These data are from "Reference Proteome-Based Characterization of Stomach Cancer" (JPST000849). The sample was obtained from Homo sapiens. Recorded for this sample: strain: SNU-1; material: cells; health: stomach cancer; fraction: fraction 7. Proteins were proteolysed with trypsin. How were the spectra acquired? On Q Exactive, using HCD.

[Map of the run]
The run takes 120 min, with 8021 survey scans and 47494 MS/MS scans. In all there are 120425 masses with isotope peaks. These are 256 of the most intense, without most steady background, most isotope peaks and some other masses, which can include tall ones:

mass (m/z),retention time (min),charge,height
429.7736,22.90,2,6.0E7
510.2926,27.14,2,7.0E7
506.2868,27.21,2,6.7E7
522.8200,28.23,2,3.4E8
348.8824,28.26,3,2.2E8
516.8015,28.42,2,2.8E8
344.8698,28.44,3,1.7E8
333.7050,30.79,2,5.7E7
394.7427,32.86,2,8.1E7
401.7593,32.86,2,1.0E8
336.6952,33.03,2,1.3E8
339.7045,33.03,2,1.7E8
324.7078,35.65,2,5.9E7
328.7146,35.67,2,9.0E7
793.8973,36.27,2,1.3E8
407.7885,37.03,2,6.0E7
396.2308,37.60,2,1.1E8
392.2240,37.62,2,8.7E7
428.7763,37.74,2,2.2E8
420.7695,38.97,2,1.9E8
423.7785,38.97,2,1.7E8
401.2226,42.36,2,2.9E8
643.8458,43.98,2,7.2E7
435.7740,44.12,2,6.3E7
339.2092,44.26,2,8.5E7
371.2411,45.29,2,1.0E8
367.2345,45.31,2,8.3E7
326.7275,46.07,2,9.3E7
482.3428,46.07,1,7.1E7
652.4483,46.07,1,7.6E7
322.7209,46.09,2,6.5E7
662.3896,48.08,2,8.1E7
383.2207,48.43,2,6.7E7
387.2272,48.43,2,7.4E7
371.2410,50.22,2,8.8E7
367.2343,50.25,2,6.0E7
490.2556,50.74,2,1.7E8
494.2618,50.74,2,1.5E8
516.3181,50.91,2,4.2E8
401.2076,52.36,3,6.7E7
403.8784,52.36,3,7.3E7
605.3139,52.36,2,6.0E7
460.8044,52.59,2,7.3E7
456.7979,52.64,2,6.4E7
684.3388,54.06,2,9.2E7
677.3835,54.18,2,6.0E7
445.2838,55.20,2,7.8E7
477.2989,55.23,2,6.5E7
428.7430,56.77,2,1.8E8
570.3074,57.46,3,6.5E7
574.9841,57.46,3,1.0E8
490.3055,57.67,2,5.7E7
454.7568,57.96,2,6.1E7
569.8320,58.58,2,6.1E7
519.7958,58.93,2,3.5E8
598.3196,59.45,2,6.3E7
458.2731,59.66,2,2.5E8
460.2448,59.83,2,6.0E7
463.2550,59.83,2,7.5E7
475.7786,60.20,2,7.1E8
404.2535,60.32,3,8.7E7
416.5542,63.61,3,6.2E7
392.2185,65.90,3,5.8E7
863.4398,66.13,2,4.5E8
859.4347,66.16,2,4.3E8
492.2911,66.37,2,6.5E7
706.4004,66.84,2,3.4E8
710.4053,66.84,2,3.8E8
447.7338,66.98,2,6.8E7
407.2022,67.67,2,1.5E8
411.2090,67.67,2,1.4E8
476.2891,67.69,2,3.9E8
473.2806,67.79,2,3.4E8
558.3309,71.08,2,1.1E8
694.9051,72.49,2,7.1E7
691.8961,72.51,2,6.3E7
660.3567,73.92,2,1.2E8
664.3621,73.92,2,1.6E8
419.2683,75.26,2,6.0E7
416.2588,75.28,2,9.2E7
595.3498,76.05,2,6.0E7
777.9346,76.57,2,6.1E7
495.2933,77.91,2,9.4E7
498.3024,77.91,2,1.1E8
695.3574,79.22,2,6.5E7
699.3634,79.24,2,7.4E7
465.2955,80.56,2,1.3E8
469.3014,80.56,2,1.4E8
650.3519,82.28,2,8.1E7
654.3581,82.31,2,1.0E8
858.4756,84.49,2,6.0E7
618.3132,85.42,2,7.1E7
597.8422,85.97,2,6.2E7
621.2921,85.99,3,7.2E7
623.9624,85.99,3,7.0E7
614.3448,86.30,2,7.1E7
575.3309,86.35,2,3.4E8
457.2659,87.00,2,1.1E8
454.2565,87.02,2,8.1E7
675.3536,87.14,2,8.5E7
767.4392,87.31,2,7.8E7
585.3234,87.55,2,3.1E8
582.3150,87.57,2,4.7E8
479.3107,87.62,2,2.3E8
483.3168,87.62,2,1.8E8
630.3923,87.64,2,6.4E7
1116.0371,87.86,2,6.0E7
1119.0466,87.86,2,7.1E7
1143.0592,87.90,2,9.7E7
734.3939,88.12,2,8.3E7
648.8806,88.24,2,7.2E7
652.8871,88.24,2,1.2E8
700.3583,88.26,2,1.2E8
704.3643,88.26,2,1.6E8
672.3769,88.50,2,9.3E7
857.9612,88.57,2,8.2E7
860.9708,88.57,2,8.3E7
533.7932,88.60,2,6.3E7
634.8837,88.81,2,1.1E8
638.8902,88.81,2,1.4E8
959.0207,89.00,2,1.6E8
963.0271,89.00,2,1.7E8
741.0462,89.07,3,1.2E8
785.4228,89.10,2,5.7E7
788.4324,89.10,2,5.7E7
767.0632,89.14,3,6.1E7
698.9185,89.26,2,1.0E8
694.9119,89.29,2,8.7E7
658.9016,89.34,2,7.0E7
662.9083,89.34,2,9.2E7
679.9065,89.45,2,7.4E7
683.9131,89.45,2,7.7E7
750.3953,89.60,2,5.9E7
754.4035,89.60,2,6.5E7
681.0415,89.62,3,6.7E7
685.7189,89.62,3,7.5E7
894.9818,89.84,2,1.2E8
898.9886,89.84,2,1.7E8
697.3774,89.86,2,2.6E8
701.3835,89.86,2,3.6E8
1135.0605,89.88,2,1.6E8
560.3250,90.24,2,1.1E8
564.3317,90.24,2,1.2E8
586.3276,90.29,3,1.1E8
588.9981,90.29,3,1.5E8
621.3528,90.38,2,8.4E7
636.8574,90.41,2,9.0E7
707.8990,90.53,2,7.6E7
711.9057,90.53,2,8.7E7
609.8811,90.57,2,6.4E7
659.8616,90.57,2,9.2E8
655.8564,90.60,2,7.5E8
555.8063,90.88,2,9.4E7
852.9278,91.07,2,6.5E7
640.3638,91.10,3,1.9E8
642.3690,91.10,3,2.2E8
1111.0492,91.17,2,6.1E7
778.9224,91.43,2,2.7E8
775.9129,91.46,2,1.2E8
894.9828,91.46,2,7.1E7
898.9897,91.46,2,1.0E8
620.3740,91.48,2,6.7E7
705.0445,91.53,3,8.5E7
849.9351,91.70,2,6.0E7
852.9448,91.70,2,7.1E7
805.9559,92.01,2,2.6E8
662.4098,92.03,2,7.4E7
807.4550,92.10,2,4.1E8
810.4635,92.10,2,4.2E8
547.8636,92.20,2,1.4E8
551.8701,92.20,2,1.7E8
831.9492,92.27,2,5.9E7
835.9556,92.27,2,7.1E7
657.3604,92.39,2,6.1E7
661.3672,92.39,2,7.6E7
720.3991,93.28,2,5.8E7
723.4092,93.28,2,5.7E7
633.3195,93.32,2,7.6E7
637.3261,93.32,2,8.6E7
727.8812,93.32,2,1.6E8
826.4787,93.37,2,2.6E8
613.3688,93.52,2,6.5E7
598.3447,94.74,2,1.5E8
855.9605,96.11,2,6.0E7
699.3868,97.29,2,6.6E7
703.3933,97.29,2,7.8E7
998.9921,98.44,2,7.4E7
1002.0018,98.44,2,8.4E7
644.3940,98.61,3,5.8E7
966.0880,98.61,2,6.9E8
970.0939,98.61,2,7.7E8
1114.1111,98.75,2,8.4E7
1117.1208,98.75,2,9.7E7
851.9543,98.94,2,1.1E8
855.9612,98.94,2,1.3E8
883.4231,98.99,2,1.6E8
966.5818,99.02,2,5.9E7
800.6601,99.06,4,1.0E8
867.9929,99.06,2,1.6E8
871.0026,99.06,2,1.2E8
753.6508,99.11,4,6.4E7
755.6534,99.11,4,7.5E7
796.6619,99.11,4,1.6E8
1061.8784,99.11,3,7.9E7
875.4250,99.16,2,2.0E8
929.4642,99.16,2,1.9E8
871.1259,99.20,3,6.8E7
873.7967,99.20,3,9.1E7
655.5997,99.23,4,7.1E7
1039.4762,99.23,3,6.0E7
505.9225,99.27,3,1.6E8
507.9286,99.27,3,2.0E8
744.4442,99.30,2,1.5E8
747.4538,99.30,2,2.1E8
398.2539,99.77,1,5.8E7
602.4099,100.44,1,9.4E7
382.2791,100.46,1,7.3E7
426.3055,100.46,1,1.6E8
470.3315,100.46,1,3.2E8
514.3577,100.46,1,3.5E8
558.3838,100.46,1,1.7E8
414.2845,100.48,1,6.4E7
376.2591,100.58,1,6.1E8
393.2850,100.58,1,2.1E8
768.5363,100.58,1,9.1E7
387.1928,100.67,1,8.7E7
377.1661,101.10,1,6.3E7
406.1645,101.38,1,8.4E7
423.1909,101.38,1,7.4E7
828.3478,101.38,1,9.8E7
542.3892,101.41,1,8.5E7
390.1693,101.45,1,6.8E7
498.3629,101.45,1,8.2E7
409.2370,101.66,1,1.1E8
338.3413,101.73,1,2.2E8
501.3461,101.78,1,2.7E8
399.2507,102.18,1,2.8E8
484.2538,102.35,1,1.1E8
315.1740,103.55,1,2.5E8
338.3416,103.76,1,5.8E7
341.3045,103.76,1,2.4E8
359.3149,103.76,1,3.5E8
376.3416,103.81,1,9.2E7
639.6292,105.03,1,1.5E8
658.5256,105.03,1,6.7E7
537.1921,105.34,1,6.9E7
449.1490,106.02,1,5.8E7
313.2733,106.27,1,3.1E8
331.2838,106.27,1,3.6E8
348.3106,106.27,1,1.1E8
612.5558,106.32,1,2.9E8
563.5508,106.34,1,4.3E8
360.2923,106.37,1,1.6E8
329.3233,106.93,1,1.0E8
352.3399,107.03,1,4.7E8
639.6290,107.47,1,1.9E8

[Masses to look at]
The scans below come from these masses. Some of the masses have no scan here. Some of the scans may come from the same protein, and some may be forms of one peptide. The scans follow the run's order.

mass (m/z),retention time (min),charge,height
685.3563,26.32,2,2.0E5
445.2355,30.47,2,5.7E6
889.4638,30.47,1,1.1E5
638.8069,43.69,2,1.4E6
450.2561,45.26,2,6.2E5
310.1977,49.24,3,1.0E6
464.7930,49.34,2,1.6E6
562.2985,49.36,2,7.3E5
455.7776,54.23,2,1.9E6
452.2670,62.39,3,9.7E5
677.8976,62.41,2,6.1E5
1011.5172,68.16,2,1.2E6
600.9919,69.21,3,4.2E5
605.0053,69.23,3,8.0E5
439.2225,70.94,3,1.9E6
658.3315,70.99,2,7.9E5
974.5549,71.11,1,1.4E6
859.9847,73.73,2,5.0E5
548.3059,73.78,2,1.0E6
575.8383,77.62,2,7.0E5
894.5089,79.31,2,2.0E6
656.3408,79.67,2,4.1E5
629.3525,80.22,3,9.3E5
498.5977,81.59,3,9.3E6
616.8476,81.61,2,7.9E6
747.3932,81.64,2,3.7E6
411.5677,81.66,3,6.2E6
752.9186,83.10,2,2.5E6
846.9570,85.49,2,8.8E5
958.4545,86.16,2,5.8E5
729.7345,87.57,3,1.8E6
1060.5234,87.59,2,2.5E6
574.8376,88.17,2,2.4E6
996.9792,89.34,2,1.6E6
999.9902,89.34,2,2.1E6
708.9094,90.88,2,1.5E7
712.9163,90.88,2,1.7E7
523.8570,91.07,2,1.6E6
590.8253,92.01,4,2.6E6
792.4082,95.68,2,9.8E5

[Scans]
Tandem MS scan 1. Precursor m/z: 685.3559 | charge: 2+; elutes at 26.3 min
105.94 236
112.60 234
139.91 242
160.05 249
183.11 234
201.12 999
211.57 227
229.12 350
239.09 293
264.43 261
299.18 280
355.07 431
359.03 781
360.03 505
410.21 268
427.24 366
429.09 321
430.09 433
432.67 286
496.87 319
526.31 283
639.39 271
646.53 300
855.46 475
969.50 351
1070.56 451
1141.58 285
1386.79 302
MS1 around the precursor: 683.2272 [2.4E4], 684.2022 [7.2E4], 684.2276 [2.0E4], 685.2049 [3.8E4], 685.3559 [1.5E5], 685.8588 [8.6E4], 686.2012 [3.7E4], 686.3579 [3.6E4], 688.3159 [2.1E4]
Suggested sequence: EVATNSELVQSGK[+8.0142]
Confidence in the match: 99%
Competing matches: none found
Ions assigned:
- y3, 299.18
- y4, 427.24
- y5, 526.31
- y6, 639.39
- y8, 855.46
- y9, 969.50
- y10, 1070.56
- y11, 1141.58
- b2, 229.12
- y4-NH3, 410.21
- a2, 201.12

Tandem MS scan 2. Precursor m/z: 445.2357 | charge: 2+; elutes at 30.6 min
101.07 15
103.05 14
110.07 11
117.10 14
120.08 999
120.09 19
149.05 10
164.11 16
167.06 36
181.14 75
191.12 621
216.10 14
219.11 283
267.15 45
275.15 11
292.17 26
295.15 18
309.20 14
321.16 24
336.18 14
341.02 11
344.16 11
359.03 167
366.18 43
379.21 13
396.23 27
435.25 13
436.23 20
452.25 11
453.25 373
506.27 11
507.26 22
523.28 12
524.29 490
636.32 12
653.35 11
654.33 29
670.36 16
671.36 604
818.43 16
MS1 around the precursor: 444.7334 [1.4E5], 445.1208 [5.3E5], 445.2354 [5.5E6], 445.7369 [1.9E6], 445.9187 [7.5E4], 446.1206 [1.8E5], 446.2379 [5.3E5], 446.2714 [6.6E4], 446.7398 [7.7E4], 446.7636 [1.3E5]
Suggested sequence: AFFAGSQR[+6.0201]
Confidence in the match: 99%
Competing matches: none found
Ions assigned:
- y1, 181.14
- y2, 309.20
- y3, 396.23
- y4, 453.25
- y5, 524.29
- y6, 671.36
- y6²⁺, 336.18
- y7, 818.43
- b2, 219.11
- b3, 366.18
- y1-NH3, 164.11
- y2-NH3, 292.17
- y3-NH3, 379.21
- y4-H2O, 435.25
- y5-H2O, 506.27
- y5-NH3, 507.26
- y6-H2O, 653.35
- y6-NH3, 654.33
- a2, 191.12
- parent-H2O²⁺, 436.23
- int(SQ), 216.10
- int(FF-CO), 267.15
- int(FF), 295.15
- Q immonium, 101.07
- F immonium, 120.08

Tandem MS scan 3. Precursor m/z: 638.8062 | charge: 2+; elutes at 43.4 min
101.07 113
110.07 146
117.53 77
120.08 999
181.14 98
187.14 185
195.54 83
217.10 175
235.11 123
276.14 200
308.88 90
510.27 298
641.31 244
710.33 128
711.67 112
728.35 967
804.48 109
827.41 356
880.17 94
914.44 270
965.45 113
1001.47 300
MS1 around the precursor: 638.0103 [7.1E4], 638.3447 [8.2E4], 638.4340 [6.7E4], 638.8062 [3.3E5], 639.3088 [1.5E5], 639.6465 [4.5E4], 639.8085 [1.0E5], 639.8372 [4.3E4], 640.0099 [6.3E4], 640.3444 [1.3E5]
Suggested sequence: GAFSSVSMSGGAGR[+6.0201]
Confidence in the match: 99%
Competing matches: none found
Ions assigned:
- y1, 181.14
- y6, 510.27
- y7, 641.31
- y8, 728.35
- y9, 827.41
- y10, 914.44
- y11, 1001.47
- b3, 276.14
- y8-H2O, 710.33
- a2, 101.07
- int(FS-H2O), 217.10
- int(FS), 235.11
- F immonium, 120.08

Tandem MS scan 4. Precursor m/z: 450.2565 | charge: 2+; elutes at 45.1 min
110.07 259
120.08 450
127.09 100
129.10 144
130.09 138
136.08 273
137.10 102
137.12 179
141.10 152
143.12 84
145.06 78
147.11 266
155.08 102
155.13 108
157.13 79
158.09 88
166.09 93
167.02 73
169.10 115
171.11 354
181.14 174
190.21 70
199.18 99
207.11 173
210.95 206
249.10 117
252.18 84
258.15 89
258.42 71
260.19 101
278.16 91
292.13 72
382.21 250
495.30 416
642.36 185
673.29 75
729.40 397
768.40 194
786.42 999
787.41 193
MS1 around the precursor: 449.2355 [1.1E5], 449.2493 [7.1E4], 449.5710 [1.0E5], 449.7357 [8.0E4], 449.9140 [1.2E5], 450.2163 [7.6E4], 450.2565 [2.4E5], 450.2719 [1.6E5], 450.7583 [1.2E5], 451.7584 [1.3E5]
Suggested sequence: IGSFLSNR[+6.0201]
Confidence in the match: 99%
Competing matches: none found
Ions assigned:
- y1, 181.14
- y3, 382.21
- y4, 495.30
- y5, 642.36
- y6, 729.40
- y7, 786.42
- b2, 171.11
- b3, 258.15
- y2-NH3, 278.16
- a2, 143.12
- int(GS), 145.06
- int(GSF), 292.13
- F immonium, 120.08

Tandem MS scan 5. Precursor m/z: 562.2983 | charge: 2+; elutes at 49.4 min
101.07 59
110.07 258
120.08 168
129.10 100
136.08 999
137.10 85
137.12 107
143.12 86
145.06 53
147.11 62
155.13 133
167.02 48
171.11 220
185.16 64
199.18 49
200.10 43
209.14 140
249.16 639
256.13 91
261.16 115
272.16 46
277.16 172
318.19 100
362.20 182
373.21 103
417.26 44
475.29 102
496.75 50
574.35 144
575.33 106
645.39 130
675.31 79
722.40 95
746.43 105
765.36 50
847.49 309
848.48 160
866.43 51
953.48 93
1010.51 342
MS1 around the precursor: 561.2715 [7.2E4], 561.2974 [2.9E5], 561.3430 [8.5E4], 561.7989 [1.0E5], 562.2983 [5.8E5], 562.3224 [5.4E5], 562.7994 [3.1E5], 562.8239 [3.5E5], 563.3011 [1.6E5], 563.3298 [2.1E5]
Suggested sequence: IGSGSFGTVYK[+8.0142]
Confidence in the match: 99%
Competing matches: none found
Ions assigned:
- y1, 155.13
- y2, 318.19
- y3, 417.26
- y5, 575.33
- y6, 722.40
- y9, 953.48
- y10, 1010.51
- b2, 171.11
- y1-H2O, 137.12
- y10-H2O²⁺, 496.75
- a2, 143.12
- int(GS), 145.06
- F immonium, 120.08
- Y immonium, 136.08

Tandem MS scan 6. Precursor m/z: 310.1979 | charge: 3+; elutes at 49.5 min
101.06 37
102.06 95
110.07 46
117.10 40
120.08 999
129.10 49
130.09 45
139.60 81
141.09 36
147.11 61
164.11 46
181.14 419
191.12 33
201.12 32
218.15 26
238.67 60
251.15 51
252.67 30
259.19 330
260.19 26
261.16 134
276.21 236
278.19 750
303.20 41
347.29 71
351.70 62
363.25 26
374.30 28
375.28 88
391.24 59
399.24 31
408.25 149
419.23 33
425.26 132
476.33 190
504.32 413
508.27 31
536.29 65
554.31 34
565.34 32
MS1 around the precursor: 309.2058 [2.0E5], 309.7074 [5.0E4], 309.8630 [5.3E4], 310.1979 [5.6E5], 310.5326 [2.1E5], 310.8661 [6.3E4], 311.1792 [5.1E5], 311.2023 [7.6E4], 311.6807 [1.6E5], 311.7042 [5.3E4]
Suggested sequence: LR[+6.0201]VEFPR[+6.0201]
Confidence in the match: 99%
Competing matches: none found
Ions assigned:
- y1, 181.14
- y2, 278.19
- y2²⁺, 139.60
- y3, 425.26
- y4, 554.31
- y6²⁺, 408.25
- b2, 276.21
- b3, 375.28
- b4, 504.32
- b4²⁺, 252.67
- y1-NH3, 164.11
- y2-NH3, 261.16
- y4-H2O, 536.29
- y6-H2O²⁺, 399.24
- b2-NH3, 259.19
- a3, 347.29
- a4, 476.33
- int(R[+6.0201]VE), 391.24
- E immonium, 102.06
- F immonium, 120.08

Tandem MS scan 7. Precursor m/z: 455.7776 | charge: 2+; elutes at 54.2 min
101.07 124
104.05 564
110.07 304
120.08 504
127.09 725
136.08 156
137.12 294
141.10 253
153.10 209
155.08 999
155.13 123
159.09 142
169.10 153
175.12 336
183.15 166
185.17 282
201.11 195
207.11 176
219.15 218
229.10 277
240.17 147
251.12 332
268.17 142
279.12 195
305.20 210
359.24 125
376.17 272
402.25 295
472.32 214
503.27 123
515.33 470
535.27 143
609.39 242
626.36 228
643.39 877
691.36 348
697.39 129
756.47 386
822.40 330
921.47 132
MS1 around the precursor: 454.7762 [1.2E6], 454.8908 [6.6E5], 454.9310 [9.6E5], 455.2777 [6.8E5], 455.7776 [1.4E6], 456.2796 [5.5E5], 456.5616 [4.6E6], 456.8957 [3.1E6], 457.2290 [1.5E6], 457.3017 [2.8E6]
Suggested sequence: GPIQILNR
Confidence in the match: 99%
Competing matches: none found
Ions assigned:
- y1, 175.12
- y3, 402.25
- y4, 515.33
- y5, 643.39
- y6, 756.47
- b2, 155.08
- b3, 268.17
- y5-NH3, 626.36
- a2, 127.09
- a3, 240.17
- Q immonium, 101.07

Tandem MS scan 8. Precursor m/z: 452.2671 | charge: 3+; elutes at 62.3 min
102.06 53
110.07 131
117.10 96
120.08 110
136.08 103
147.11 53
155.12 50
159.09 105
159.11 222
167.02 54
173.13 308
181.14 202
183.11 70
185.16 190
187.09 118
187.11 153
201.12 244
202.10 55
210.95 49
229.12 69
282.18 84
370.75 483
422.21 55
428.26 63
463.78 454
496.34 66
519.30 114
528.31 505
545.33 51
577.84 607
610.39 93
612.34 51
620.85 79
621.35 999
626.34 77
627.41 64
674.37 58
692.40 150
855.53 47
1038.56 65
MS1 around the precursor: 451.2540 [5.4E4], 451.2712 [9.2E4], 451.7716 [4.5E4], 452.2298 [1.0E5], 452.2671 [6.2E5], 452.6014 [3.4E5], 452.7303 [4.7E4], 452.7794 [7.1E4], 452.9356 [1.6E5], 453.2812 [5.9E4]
Suggested sequence: LSVEADINGLR[+6.0201]R[+6.0201]
Confidence in the match: 99%
Competing matches: none found
Ions assigned:
- y1, 181.14
- y5, 627.41
- y6²⁺, 370.75
- y7, 855.53
- y7²⁺, 428.26
- y8²⁺, 463.78
- y9²⁺, 528.31
- y10²⁺, 577.84
- y11²⁺, 621.35
- b2, 201.12
- y4-NH3, 496.34
- y5-NH3, 610.39
- y9-NH3, 1038.56
- y9-H2O²⁺, 519.30
- y11-H2O²⁺, 612.34
- b2-H2O, 183.11
- b3-H2O, 282.18
- a2, 173.13
- int(SV-CO), 159.11
- int(SV), 187.11
- int(VE), 229.12
- E immonium, 102.06

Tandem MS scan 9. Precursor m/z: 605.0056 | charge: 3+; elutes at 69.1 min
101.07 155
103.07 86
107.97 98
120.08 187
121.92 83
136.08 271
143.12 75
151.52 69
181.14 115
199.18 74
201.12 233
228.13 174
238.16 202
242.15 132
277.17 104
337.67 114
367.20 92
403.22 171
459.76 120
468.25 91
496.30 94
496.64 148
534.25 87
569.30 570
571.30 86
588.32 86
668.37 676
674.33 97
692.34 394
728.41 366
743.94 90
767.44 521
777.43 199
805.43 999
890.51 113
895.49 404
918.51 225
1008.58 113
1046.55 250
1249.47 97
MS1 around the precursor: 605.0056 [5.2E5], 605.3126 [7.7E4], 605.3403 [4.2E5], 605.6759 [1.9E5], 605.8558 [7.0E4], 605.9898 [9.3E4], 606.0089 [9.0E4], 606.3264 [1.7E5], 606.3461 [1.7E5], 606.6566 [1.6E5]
Suggested sequence: NR[+6.0201]PSSGSLIQVVTTEGR[+6.0201]
Confidence in the match: 99%
Competing matches: none found
Ions assigned:
- y1, 181.14
- y2, 238.16
- y3, 367.20
- y4, 468.25
- y5, 569.30
- y6, 668.37
- y7, 767.44
- y8, 895.49
- y9, 1008.58
- b2, 277.17
- b7, 692.34
- b8, 805.43
- b8²⁺, 403.22
- b9, 918.51
- b9²⁺, 459.76
- b10, 1046.55
- b7-H2O, 674.33
- b7-H2O²⁺, 337.67
- a8, 777.43
- a9, 890.51
- int(SL), 201.12
- int(QV), 228.13
- int(IQ), 242.15
- Q immonium, 101.07

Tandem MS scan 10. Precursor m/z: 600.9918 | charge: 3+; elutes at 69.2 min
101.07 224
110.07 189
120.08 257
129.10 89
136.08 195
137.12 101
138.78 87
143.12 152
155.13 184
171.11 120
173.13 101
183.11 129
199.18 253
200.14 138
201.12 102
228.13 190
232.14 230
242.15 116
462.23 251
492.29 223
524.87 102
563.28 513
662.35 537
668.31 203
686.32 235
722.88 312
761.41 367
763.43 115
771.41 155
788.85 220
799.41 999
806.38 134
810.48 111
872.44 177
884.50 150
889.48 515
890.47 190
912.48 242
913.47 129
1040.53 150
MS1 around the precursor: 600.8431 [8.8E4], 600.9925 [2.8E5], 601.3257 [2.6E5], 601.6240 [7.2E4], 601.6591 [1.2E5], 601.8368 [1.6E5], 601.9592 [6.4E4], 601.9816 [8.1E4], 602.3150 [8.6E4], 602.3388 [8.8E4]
Suggested sequence: NRPSSGSLIQVVTTEGR
Confidence in the match: 99%
Competing matches: none found
Ions assigned:
- y2, 232.14
- y4, 462.23
- y5, 563.28
- y6, 662.35
- y7, 761.41
- y8, 889.48
- b7, 686.32
- b8, 799.41
- b9, 912.48
- b10, 1040.53
- y8-NH3, 872.44
- b7-H2O, 668.31
- a8, 771.41
- a9, 884.50
- int(SL-CO), 173.13
- int(SL-H2O), 183.11
- int(QV-CO), 200.14
- int(SL), 201.12
- int(QV), 228.13
- int(IQ), 242.15
- Q immonium, 101.07

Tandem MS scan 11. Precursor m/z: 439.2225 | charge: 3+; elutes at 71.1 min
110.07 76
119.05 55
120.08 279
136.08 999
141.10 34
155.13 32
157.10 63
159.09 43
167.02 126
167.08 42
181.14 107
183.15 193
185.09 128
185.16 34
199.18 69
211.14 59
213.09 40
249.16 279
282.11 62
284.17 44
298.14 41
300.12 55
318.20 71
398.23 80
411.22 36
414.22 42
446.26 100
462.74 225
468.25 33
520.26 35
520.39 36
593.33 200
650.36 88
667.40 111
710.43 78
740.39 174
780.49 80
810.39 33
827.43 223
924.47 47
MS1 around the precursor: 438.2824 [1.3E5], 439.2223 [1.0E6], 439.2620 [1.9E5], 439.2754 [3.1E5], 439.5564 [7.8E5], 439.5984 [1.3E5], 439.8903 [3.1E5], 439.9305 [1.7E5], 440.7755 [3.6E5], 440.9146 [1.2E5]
Suggested sequence: YLDPSFFQHR[+6.0201]
Confidence in the match: 99%
Competing matches: none found
Ions assigned:
- y1, 181.14
- y2, 318.20
- y3, 446.26
- y4, 593.33
- y5, 740.39
- y6, 827.43
- y6²⁺, 414.22
- y7, 924.47
- y7²⁺, 462.74
- y8²⁺, 520.26
- y6-NH3, 810.39
- a2, 249.16
- int(PS-CO), 157.10
- int(PS-H2O), 167.08
- int(PS), 185.09
- int(DP), 213.09
- int(DPS-H2O), 282.11
- int(DPS), 300.12
- H immonium, 110.07
- F immonium, 120.08
- Y immonium, 136.08

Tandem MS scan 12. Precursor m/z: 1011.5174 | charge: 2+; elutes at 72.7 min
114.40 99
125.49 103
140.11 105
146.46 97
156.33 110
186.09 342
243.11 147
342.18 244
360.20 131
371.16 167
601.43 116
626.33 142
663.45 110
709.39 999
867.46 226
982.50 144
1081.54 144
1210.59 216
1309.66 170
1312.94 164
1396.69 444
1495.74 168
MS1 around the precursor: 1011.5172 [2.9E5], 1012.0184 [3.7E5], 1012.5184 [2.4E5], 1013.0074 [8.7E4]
Suggested sequence: no confident match

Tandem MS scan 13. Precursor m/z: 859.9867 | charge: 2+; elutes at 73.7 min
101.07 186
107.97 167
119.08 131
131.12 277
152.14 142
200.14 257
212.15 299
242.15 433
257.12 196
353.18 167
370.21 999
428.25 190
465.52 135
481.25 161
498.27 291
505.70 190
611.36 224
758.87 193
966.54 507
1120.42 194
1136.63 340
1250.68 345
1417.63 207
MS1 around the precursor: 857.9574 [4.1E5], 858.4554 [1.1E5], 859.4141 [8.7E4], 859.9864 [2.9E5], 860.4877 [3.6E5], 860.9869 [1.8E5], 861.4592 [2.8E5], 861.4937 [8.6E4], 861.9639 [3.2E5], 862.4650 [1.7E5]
Suggested sequence: LQQVNGLGQGLIQSAGK[+8.0142]
Confidence in the match: 90%
Competing matches: none found
Ions assigned:
- y2, 212.15
- y5, 498.27
- y6, 611.36
- y10, 966.54
- y13, 1250.68
- b2, 242.15
- b3, 370.21
- y5-NH3, 481.25
- b3-NH3, 353.18
- int(QQ), 257.12
- Q immonium, 101.07

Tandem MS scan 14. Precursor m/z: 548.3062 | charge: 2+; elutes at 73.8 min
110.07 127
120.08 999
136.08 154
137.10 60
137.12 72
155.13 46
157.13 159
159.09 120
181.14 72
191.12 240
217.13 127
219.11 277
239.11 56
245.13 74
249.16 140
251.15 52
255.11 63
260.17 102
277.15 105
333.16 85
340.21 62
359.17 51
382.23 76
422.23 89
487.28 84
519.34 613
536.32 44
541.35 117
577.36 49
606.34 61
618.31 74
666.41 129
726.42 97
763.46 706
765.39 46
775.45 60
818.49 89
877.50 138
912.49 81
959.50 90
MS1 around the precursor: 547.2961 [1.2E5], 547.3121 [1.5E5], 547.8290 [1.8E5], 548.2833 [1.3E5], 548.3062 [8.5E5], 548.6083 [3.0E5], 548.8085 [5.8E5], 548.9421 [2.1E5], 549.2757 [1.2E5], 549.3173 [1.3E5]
Suggested sequence: FANPFPAAVR[+6.0201]
Confidence in the match: 99%
Competing matches: none found
Ions assigned:
- y1, 181.14
- y5, 519.34
- y5²⁺, 260.17
- y6, 666.41
- y7, 763.46
- y7²⁺, 382.23
- y8, 877.50
- b2, 219.11
- b3, 333.16
- a2, 191.12
- int(PF-CO), 217.13
- int(PF), 245.13
- int(NPF), 359.17
- F immonium, 120.08

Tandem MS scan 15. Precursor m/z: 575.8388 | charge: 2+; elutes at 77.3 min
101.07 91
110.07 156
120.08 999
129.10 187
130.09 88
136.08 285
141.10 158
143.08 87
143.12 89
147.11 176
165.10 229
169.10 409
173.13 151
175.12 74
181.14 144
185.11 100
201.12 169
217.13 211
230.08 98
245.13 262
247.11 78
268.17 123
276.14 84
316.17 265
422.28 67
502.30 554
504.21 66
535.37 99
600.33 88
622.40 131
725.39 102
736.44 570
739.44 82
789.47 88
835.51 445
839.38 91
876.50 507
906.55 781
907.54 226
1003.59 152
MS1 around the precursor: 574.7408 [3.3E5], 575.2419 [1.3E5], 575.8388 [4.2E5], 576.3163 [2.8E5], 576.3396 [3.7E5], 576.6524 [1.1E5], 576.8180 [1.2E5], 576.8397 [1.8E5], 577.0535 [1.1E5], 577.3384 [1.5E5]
Suggested sequence: FPAVNSLIQR[+6.0201]
Confidence in the match: 99%
Competing matches: none found
Ions assigned:
- y1, 181.14
- y3, 422.28
- y4, 535.37
- y5, 622.40
- y6, 736.44
- y7, 835.51
- y8, 906.55
- y9²⁺, 502.30
- b2, 245.13
- b3, 316.17
- a2, 217.13
- int(PA-CO), 141.10
- int(PA), 169.10
- int(SL-CO), 173.13
- int(SL), 201.12
- int(PAV), 268.17
- Q immonium, 101.07
- F immonium, 120.08

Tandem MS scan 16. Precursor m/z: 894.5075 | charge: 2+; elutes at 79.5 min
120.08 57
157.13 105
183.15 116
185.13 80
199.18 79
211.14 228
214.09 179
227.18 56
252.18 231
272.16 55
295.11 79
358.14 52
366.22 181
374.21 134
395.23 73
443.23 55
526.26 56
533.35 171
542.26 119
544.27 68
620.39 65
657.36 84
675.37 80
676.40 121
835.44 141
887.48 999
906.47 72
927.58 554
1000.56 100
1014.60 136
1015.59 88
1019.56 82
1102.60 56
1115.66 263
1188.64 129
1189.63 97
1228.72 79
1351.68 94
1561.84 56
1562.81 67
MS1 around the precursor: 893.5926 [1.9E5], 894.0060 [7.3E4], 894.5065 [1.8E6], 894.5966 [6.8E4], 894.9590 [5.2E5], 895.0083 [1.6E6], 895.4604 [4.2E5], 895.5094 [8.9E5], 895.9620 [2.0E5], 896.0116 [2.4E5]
Suggested sequence: ALSSGGSITSPPLSPALPK[+8.0142]
Confidence in the match: 99%
Competing matches: none found
Ions assigned:
- y2, 252.18
- y5, 533.35
- y6, 620.39
- y9, 927.58
- y10, 1014.60
- y11, 1115.66
- b2, 185.13
- b3, 272.16
- b7-H2O, 542.26
- a2, 157.13
- int(SPPL), 395.23

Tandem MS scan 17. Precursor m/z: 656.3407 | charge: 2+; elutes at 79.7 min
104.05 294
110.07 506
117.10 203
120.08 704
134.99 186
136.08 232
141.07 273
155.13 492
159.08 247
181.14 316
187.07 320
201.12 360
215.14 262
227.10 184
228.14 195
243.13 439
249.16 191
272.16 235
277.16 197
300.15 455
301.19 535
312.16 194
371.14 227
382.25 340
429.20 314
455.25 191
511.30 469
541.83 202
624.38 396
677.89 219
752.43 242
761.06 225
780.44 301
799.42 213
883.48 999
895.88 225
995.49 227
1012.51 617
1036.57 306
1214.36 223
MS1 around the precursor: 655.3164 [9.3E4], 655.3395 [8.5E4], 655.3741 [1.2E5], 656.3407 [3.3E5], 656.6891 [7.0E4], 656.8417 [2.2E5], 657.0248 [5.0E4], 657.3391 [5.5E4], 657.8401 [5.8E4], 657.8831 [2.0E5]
Suggested sequence: ADLEMQIENLK[+8.0142]
Confidence in the match: 99%
Competing matches: none found
Ions assigned:
- y1, 155.13
- y3, 382.25
- y4, 511.30
- y5, 624.38
- y6, 752.43
- y7, 883.48
- y8, 1012.51
- b2, 187.07
- b3, 300.15
- b4, 429.20
- y8-NH3, 995.49
- a2, 159.08
- a3, 272.16
- int(LE-CO), 215.14
- int(NL), 228.14
- int(LE), 243.13
- M immonium, 104.05

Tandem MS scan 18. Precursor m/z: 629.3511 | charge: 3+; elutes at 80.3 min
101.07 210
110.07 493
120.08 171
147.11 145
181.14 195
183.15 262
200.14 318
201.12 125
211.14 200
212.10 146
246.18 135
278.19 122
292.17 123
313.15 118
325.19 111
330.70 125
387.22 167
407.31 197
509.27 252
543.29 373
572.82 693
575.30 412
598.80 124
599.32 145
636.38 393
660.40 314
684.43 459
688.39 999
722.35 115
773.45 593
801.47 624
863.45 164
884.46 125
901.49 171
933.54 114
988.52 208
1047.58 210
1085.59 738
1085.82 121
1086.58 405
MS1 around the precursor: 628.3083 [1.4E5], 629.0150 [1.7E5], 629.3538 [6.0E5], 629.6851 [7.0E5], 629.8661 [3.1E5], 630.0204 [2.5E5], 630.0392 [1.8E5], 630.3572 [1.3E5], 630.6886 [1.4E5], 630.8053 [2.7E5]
Suggested sequence: R[+6.0201]EPWLLPSQHNDIIR[+6.0201]
Confidence in the match: 99%
Competing matches: none found
Ions assigned:
- y1, 181.14
- y3, 407.31
- y5, 636.38
- y6²⁺, 387.22
- y7, 901.49
- y9, 1085.59
- y9²⁺, 543.29
- b2, 292.17
- b4, 575.30
- b5, 688.39
- b6, 801.47
- y7-NH3, 884.46
- a5, 660.40
- int(LP-CO), 183.15
- int(LP), 211.14
- int(PSQ), 313.15
- Q immonium, 101.07
- H immonium, 110.07

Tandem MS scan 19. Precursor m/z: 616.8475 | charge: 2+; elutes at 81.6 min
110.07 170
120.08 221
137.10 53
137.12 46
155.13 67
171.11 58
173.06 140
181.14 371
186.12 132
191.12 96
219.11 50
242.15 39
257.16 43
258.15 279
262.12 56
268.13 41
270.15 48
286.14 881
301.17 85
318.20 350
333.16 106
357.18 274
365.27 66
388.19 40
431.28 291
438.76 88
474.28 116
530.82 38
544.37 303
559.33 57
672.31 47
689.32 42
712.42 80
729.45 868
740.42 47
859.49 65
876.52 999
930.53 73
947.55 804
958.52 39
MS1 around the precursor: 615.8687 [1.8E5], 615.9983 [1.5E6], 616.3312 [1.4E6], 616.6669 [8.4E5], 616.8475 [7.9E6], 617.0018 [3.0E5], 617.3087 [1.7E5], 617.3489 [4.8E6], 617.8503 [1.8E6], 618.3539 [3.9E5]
Suggested sequence: DGLAFNALIHR[+6.0201]
Confidence in the match: 99%
Competing matches: none found
Ions assigned:
- y1, 181.14
- y2, 318.20
- y3, 431.28
- y4, 544.37
- y6, 729.45
- y7, 876.52
- y7²⁺, 438.76
- y8, 947.55
- y8²⁺, 474.28
- y9²⁺, 530.82
- y10²⁺, 559.33
- b2, 173.06
- b3, 286.14
- b4, 357.18
- b7, 689.32
- y2-NH3, 301.17
- y6-NH3, 712.42
- y7-NH3, 859.49
- y8-NH3, 930.53
- b3-H2O, 268.13
- b7-NH3, 672.31
- a3, 258.15
- int(GL), 171.11
- int(AF-CO), 191.12
- int(AF), 219.11
- int(GLA), 242.15
- int(FN), 262.12
- int(AFN), 333.16
- H immonium, 110.07
- F immonium, 120.08

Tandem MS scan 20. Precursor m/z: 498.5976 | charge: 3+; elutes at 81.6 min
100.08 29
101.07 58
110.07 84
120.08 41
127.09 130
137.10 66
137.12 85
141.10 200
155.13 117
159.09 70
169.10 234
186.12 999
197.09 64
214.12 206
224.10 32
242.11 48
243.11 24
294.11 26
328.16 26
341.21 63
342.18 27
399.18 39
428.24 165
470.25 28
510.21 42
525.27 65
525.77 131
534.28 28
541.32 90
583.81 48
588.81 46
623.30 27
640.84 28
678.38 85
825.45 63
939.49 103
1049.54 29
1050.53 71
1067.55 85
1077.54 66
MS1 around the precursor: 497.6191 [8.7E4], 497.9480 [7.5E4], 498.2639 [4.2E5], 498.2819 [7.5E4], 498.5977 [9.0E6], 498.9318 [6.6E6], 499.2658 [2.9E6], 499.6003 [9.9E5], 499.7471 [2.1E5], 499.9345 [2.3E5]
Suggested sequence: NVNVQNFHISWK[+8.0142]
Confidence in the match: 99%
Competing matches: none found
Ions assigned:
- y1, 155.13
- y2, 341.21
- y3, 428.24
- y4, 541.32
- y5, 678.38
- y6, 825.45
- y7, 939.49
- y7²⁺, 470.25
- y8, 1067.55
- y8²⁺, 534.28
- y9²⁺, 583.81
- y10²⁺, 640.84
- b2, 214.12
- b3, 328.16
- y1-H2O, 137.12
- y8-NH3, 1050.53
- y8-H2O²⁺, 525.27
- y8-NH3²⁺, 525.77
- b2-NH3, 197.09
- a2, 186.12
- int(QN), 243.11
- int(NVQ), 342.18
- int(NFH), 399.18
- Q immonium, 101.07
- H immonium, 110.07
- F immonium, 120.08
- W immonium, 159.09

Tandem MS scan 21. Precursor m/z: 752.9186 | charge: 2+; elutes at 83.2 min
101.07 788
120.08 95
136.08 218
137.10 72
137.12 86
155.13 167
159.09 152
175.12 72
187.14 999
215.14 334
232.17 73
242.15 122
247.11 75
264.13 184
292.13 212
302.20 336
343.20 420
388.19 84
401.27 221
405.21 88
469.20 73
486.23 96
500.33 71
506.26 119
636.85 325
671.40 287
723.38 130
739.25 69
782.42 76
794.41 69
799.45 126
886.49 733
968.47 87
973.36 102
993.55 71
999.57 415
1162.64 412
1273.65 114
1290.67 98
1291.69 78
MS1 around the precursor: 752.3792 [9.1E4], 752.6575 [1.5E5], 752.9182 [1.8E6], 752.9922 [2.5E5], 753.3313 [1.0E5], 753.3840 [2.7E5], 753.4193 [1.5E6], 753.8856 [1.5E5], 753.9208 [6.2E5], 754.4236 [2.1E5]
Suggested sequence: TLQYLSQGNVVFK[+8.0142]
Confidence in the match: 99%
Competing matches: none found
Ions assigned:
- y1, 155.13
- y2, 302.20
- y3, 401.27
- y4, 500.33
- y6, 671.40
- y7, 799.45
- y8, 886.49
- y9, 999.57
- y10, 1162.64
- b2, 215.14
- b3, 343.20
- b4, 506.26
- y1-H2O, 137.12
- y7-NH3, 782.42
- y11-NH3, 1273.65
- y11-H2O²⁺, 636.85
- a2, 187.14
- int(LQ), 242.15
- int(QY-CO), 264.13
- int(QY), 292.13
- int(LQY), 405.21
- Q immonium, 101.07
- F immonium, 120.08
- Y immonium, 136.08

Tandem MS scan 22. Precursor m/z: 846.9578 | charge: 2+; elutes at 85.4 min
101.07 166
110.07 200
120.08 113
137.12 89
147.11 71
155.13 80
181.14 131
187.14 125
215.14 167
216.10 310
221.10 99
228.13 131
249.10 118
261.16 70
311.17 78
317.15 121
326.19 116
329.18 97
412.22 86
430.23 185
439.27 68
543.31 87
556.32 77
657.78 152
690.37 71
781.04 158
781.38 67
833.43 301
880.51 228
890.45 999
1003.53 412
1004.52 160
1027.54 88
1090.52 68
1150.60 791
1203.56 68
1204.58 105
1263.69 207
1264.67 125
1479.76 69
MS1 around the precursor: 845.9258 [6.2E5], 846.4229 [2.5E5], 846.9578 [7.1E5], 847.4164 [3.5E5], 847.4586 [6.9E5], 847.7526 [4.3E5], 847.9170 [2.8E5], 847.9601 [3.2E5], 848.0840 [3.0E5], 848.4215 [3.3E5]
Suggested sequence: ITSQIFIGPTYYQR[+6.0201]
Confidence in the match: 99%
Competing matches: none found
Ions assigned:
- y1, 181.14
- y6, 833.43
- y7, 890.45
- y8, 1003.53
- y9, 1150.60
- y10, 1263.69
- b2, 215.14
- b4, 430.23
- b5, 543.31
- b4-H2O, 412.22
- a2, 187.14
- int(SQ), 216.10
- int(IF), 261.16
- int(SQI-H2O), 311.17
- int(TSQ), 317.15
- int(SQI), 329.18
- Q immonium, 101.07
- F immonium, 120.08

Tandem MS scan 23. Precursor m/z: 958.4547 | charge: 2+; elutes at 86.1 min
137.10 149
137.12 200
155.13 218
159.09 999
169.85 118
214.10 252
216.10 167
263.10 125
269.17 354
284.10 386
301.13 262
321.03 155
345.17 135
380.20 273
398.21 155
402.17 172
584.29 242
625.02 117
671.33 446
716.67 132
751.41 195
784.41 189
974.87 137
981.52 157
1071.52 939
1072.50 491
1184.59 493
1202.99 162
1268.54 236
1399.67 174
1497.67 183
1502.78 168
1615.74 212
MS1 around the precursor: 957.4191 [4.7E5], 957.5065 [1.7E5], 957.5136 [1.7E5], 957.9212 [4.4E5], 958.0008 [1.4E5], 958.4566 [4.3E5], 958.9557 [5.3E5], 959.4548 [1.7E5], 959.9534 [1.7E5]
Suggested sequence: WNTDNTLGTEISWENK[+8.0142]
Confidence in the match: 99%
Competing matches: none found
Ions assigned:
- y1, 155.13
- y2, 269.17
- y3, 398.21
- y4, 584.29
- y5, 671.33
- y6, 784.41
- y9, 1071.52
- y10, 1184.59
- y12, 1399.67
- y14, 1615.74
- b2, 301.13
- b3, 402.17
- y1-H2O, 137.12
- y3-H2O, 380.20
- y13-NH3, 1497.67
- b2-NH3, 284.10
- int(NT), 216.10
- W immonium, 159.09

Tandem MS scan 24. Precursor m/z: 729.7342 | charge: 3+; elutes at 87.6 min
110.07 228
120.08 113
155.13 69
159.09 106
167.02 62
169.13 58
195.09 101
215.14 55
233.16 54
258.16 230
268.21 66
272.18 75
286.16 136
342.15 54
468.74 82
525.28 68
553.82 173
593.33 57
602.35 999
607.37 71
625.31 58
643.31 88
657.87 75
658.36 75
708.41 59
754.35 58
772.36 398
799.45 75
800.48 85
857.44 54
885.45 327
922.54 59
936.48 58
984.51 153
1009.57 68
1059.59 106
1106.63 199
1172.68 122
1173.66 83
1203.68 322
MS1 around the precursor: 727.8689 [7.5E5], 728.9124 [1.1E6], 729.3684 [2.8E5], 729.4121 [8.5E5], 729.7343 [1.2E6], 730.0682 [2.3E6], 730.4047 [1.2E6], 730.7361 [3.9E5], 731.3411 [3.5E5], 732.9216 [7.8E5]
Suggested sequence: GHFTSLELVPPSTLTTTHLK[+8.0142]
Confidence in the match: 99%
Competing matches: none found
Ions assigned:
- y1, 155.13
- y2, 268.21
- y5, 607.37
- y6, 708.41
- y8, 922.54
- y9, 1009.57
- y10, 1106.63
- y10²⁺, 553.82
- y11, 1203.68
- y11²⁺, 602.35
- b2, 195.09
- b3, 342.15
- b6, 643.31
- b7, 772.36
- b8, 885.45
- b9, 984.51
- b6-H2O, 625.31
- b7-H2O, 754.35
- int(TL), 215.14
- H immonium, 110.07
- F immonium, 120.08

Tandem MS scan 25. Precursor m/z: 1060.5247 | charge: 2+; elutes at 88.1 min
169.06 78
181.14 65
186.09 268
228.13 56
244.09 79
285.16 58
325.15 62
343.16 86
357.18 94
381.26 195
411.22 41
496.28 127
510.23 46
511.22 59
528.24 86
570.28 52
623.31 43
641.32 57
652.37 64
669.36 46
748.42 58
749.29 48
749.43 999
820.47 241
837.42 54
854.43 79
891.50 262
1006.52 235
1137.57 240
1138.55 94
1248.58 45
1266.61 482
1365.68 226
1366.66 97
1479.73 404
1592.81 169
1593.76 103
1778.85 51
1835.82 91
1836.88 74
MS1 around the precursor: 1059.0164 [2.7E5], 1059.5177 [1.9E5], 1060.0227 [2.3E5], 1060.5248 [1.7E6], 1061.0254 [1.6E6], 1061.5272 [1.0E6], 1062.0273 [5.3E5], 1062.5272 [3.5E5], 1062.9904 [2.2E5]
Suggested sequence: GQVGGEINVEMDAAPGVDLSR[+6.0201]
Confidence in the match: 99%
Competing matches: none found
Ions assigned:
- y1, 181.14
- y3, 381.26
- y4, 496.28
- y6, 652.37
- y7, 749.43
- y8, 820.47
- y9, 891.50
- y10, 1006.52
- y11, 1137.57
- y12, 1266.61
- y13, 1365.68
- y14, 1479.73
- y15, 1592.81
- y17, 1778.85
- b2, 186.09
- b3, 285.16
- b6, 528.24
- b7, 641.32
- b9, 854.43
- b2-NH3, 169.06
- b4-NH3, 325.15
- b6-H2O, 510.23
- b6-NH3, 511.22
- b7-H2O, 623.31
- b9-NH3, 837.42
- int(QV), 228.13
- int(GGE), 244.09
- int(NVE), 343.16
- int(EIN), 357.18

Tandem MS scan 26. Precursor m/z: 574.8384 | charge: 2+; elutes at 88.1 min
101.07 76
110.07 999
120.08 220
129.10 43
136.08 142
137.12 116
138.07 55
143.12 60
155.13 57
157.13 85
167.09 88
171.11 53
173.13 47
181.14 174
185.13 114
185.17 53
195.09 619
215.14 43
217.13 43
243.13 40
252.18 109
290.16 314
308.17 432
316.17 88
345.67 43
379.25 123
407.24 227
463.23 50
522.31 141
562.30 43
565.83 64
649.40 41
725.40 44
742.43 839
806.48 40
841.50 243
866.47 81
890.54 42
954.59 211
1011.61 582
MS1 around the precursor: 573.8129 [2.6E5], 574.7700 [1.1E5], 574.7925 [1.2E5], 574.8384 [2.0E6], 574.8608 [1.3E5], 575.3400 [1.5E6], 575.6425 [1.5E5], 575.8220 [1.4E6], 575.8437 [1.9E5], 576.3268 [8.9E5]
Suggested sequence: HGLVPFAFVR[+6.0201]
Confidence in the match: 99%
Competing matches: none found
Ions assigned:
- y1, 181.14
- y6, 742.43
- y7, 841.50
- y8, 954.59
- y9, 1011.61
- b2, 195.09
- b3, 308.17
- b4, 407.24
- y6-NH3, 725.40
- b3-H2O, 290.16
- a2, 167.09
- a4, 379.25
- parent-H2O²⁺, 565.83
- int(GL-CO), 143.12
- int(GL), 171.11
- int(PFA), 316.17
- int(PFAF), 463.23
- int(PFAFV), 562.30
- H immonium, 110.07
- F immonium, 120.08

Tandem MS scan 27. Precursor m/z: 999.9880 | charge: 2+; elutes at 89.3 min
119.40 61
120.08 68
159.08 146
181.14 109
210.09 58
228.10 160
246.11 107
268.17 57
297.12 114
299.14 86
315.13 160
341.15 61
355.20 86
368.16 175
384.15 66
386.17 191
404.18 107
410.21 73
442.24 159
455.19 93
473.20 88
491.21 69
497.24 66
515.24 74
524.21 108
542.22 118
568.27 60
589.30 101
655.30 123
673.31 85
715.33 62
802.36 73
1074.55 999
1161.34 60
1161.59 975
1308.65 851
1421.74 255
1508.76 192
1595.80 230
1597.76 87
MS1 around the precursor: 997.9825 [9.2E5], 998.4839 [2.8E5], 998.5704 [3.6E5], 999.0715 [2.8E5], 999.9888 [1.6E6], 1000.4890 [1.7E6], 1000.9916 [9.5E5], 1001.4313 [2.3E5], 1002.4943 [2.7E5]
Suggested sequence: SASSASSLFSPSSTLFSSSR[+6.0201]
Confidence in the match: 99%
Competing matches: none found
Ions assigned:
- y1, 181.14
- y2, 268.17
- y3, 355.20
- y4, 442.24
- y5, 589.30
- y10, 1074.55
- y11, 1161.59
- y12, 1308.65
- y13, 1421.74
- y14, 1508.76
- y15, 1595.80
- b2, 159.08
- b3, 246.11
- b5, 404.18
- b6, 491.21
- b3-H2O, 228.10
- b4-H2O, 315.13
- b5-H2O, 386.17
- b6-H2O, 473.20
- b8-H2O, 673.31
- F immonium, 120.08

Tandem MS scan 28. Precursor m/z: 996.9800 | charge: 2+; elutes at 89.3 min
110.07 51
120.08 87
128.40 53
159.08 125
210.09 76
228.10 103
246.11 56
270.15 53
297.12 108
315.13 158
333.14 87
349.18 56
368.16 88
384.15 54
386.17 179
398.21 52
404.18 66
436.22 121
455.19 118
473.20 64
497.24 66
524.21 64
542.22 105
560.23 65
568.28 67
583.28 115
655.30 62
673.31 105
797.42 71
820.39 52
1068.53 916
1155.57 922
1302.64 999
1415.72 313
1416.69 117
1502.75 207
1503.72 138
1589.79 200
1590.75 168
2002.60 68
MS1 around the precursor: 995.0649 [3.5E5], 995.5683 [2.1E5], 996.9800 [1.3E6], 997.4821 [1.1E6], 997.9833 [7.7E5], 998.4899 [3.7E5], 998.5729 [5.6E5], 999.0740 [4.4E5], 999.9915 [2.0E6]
Against scan 27, this peptide measures about 6.02 Da lighter. Shared peaks include that scan's b2, b3 and b5. Shifted by that mass: that scan's y3 to 349.18, y4 to 436.22, y5 to 583.28, y10 to 1068.53, y11 to 1155.57.
Suggested sequence: SASSASSLFSPSSTLFSSSR
Confidence in the match: 99%
Competing matches: none found
Ions assigned:
- y3, 349.18
- y4, 436.22
- y5, 583.28
- y7, 797.42
- y10, 1068.53
- y11, 1155.57
- y12, 1302.64
- y13, 1415.72
- y14, 1502.75
- y15, 1589.79
- b2, 159.08
- b3, 246.11
- b4, 333.14
- b5, 404.18
- b3-H2O, 228.10
- b4-H2O, 315.13
- b5-H2O, 386.17
- b6-H2O, 473.20
- b7-H2O, 560.23
- b8-H2O, 673.31
- b9-H2O, 820.39
- F immonium, 120.08

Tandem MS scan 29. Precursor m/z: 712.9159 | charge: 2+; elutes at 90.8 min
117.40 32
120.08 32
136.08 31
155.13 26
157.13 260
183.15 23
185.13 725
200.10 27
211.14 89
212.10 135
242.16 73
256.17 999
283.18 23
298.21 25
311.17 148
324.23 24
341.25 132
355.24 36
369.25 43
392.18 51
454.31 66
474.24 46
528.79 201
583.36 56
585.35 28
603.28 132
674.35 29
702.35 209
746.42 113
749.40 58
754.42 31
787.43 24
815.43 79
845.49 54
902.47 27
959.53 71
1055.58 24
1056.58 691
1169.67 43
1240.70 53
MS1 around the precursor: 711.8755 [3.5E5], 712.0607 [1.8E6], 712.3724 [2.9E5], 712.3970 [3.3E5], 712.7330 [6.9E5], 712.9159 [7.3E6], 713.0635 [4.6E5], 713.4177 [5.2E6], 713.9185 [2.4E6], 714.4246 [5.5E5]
Suggested sequence: LAALPNVYEVISK[+8.0142]
Confidence in the match: 99%
Competing matches: none found
Ions assigned:
- y1, 155.13
- y2, 242.16
- y3, 355.24
- y4, 454.31
- y5, 583.36
- y6, 746.42
- y7, 845.49
- y8, 959.53
- y9, 1056.58
- y9²⁺, 528.79
- y10, 1169.67
- y11, 1240.70
- b2, 185.13
- b3, 256.17
- b4, 369.25
- a2, 157.13
- a4, 341.25
- int(LP-CO), 183.15
- int(LP), 211.14
- int(PN), 212.10
- int(PNV), 311.17
- int(VYE), 392.18
- int(PNVY), 474.24
- int(PNVYE), 603.28
- int(PNVYEV), 702.35
- Y immonium, 136.08

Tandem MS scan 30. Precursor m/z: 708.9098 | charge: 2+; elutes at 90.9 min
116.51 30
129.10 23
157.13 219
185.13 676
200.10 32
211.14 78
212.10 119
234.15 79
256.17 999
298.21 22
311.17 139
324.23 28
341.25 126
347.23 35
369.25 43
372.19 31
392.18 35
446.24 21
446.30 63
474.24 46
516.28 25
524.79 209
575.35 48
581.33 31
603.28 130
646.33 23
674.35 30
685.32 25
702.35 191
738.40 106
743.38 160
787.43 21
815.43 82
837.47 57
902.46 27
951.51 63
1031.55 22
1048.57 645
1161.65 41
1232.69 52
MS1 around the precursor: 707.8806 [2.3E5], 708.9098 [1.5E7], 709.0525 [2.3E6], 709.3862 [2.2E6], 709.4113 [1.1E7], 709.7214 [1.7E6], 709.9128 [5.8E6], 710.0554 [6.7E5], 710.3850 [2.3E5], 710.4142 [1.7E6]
Compared with scan 29, this peptide measures about 8.01 Da lighter. Recurring here: scan 29's b2, b3 and b4. Shifted by that mass: that scan's y2 to 234.15, y3 to 347.23, y4 to 446.30, y6 to 738.40, y7 to 837.47.
Suggested sequence: LAALPNVYEVISK
Confidence in the match: 99%
Competing matches: none found
Ions assigned:
- y2, 234.15
- y3, 347.23
- y4, 446.30
- y6, 738.40
- y7, 837.47
- y8, 951.51
- y9, 1048.57
- y9²⁺, 524.79
- y10, 1161.65
- y10²⁺, 581.33
- y11, 1232.69
- b2, 185.13
- b3, 256.17
- b4, 369.25
- y1-H2O, 129.10
- y9-NH3, 1031.55
- y9-NH3²⁺, 516.28
- a2, 157.13
- a4, 341.25
- int(LP), 211.14
- int(PN), 212.10
- int(PNV), 311.17
- int(VYE), 392.18
- int(PNVY), 474.24
- int(PNVYE), 603.28
- int(PNVYEV), 702.35

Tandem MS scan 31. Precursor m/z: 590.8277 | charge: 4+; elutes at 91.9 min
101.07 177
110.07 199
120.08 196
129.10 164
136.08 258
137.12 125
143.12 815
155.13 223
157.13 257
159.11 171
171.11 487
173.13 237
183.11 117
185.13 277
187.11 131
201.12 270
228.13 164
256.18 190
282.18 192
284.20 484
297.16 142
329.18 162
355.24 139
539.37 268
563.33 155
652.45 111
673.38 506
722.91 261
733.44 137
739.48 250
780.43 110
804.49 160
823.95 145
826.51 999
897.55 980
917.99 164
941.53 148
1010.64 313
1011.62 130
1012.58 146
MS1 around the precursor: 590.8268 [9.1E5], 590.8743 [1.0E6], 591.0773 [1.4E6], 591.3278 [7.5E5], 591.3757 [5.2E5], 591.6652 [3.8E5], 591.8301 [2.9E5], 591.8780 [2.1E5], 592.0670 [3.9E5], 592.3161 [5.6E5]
Suggested sequence: ISVAGVTSSNVGYLAHAIHQVTK[+8.0142]
Confidence in the match: 99%
Competing matches: none found
Ions assigned:
- y1, 155.13
- y2, 256.18
- y3, 355.24
- y6, 733.44
- y7, 804.49
- y8, 941.53
- y9, 1012.58
- y10²⁺, 563.33
- y12²⁺, 673.38
- y13²⁺, 722.91
- b2, 201.12
- y1-H2O, 137.12
- b2-H2O, 183.11
- b3-H2O, 282.18
- a2, 173.13
- int(VAG), 228.13
- int(QVT), 329.18
- Q immonium, 101.07
- H immonium, 110.07
- Y immonium, 136.08

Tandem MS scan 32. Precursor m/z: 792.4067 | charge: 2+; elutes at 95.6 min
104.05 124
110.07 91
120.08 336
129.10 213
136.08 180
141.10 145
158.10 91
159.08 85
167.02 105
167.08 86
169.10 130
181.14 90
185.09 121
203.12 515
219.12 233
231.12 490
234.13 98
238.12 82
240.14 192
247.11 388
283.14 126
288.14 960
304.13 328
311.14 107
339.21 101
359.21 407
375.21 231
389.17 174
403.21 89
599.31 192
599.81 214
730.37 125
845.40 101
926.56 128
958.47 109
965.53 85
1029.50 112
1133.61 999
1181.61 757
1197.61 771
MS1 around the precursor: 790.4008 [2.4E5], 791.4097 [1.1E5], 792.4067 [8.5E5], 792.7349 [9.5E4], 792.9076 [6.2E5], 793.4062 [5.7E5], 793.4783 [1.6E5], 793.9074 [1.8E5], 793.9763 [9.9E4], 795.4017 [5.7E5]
Suggested sequence: MVGVPAALDM[+15.9949]MLTGR[+6.0201]
Confidence in the match: 55%
Competing matches: MVGVPAALDMM[+15.9949]LTGR[+6.0201] [45%]
Ions assigned (first sequence):
- y1, 181.14
- y3, 339.21
- y6, 730.37
- y7, 845.40
- y8, 958.47
- y11, 1197.61
- y11²⁺, 599.31
- b2, 231.12
- b3, 288.14
- y11-CH4SO, 1133.61
- a2, 203.12
- int(PAA), 240.14
- M immonium, 104.05
- y11²⁺+i, 599.81

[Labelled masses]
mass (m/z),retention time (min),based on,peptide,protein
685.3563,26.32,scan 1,EVATNSELVQSGK[+8.0142],"KRT17 (or a close relative), a contaminant"
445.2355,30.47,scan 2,AFFAGSQR[+6.0201],GANAB
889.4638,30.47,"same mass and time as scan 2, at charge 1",AFFAGSQR[+6.0201],GANAB
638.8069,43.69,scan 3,GAFSSVSMSGGAGR[+6.0201],"KRT4 (or a close relative), a contaminant"
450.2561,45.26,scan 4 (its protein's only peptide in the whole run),IGSFLSNR[+6.0201],CEP43 (rests on one peptide)
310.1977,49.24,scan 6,LR[+6.0201]VEFPR[+6.0201],SRSF9 (or a close relative)
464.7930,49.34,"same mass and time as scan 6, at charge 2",LR[+6.0201]VEFPR[+6.0201],SRSF9 (or a close relative)
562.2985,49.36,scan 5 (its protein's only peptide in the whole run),IGSGSFGTVYK[+8.0142],BRAF (or a close relative) (rests on one peptide)
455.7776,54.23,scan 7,GPIQILNR,POLR2B
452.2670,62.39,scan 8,LSVEADINGLR[+6.0201]R[+6.0201],"KRT17 (or a close relative), a contaminant"
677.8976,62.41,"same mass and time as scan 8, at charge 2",LSVEADINGLR[+6.0201]R[+6.0201],"KRT17 (or a close relative), a contaminant"
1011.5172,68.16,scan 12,no label,-
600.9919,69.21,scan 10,NRPSSGSLIQVVTTEGR,QDPR
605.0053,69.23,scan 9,NR[+6.0201]PSSGSLIQVVTTEGR[+6.0201],QDPR
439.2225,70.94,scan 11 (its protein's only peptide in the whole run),YLDPSFFQHR[+6.0201],TM9SF3 (rests on one peptide)
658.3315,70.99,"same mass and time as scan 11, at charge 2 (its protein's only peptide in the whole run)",YLDPSFFQHR[+6.0201],TM9SF3 (rests on one peptide)
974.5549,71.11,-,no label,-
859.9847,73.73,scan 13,LQQVNGLGQGLIQSAGK[+8.0142],MACF1
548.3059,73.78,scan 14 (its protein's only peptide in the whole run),FANPFPAAVR[+6.0201],PCCB (rests on one peptide)
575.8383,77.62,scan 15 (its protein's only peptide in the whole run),FPAVNSLIQR[+6.0201],GOSR1 (rests on one peptide)
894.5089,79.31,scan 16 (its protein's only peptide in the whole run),ALSSGGSITSPPLSPALPK[+8.0142],GIGYF2 (rests on one peptide)
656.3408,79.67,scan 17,ADLEMQIENLK[+8.0142],"KRT17 (or a close relative), a contaminant"
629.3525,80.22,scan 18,R[+6.0201]EPWLLPSQHNDIIR[+6.0201],GANAB
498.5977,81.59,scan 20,NVNVQNFHISWK[+8.0142],ACTN4
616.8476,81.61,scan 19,DGLAFNALIHR[+6.0201],ACTN4 (or a close relative)
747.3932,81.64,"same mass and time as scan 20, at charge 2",NVNVQNFHISWK[+8.0142],ACTN4
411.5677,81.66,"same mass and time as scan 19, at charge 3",DGLAFNALIHR[+6.0201],ACTN4 (or a close relative)
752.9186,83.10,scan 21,TLQYLSQGNVVFK[+8.0142],MRPS25
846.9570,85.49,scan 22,ITSQIFIGPTYYQR[+6.0201],POLR2B
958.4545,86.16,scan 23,WNTDNTLGTEISWENK[+8.0142],VDAC3
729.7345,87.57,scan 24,GHFTSLELVPPSTLTTTHLK[+8.0142],MACF1
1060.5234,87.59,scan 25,GQVGGEINVEMDAAPGVDLSR[+6.0201],"KRT17 (or a close relative), a contaminant"
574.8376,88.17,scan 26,HGLVPFAFVR[+6.0201],SRSF9
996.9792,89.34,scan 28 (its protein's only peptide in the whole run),SASSASSLFSPSSTLFSSSR,PUM1 (rests on one peptide)
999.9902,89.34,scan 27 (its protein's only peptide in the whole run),SASSASSLFSPSSTLFSSSR[+6.0201],PUM1 (rests on one peptide)
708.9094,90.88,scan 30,LAALPNVYEVISK,MCM5
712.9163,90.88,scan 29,LAALPNVYEVISK[+8.0142],MCM5
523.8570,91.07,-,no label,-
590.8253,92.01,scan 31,ISVAGVTSSNVGYLAHAIHQVTK[+8.0142],GOT2
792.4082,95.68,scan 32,MVGVPAALDM[+15.9949]MLTGR[+6.0201] (site uncertain),HADHA

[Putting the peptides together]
- Scans 1, 8, 17 and 25: 4 peptides of Keratin, type I cytoskeletal 17 (KRT17, Q04695), a common contaminant. These scans cover residues 181-192, 202-212, 231-251 and 285-297 of its 432 residues. 1 of the peptides could also come from a close relative.
- Scans 2 and 18: 2 peptides of Neutral alpha-glucosidase AB (GANAB, Q14697). These scans cover residues 603-610 and 684-698 of its 944 residues.
- Scans 6 and 26: 2 peptides of Serine/arginine-rich splicing factor 9 (SRSF9, Q13242). These scans cover residues 49-58 and 82-88 of its 221 residues. 1 of the peptides could also come from a close relative.
- Scans 7 and 22: 2 peptides of DNA-directed RNA polymerase II subunit RPB2 (POLR2B, P30876). These scans cover residues 1037-1050 and 1065-1072 of its 1174 residues.
- Scans 13 and 24: 2 peptides of Microtubule-actin cross-linking factor 1, isoforms 1/2/3/4/5 (MACF1, Q9UPN3). These scans cover residues 530-549 and 5291-5307 of its 7388 residues.
- Scans 19 and 20: 2 peptides of Alpha-actinin-4 (ACTN4, O43707). These scans cover residues 182-204 of its 911 residues. 1 of the peptides could also come from a close relative.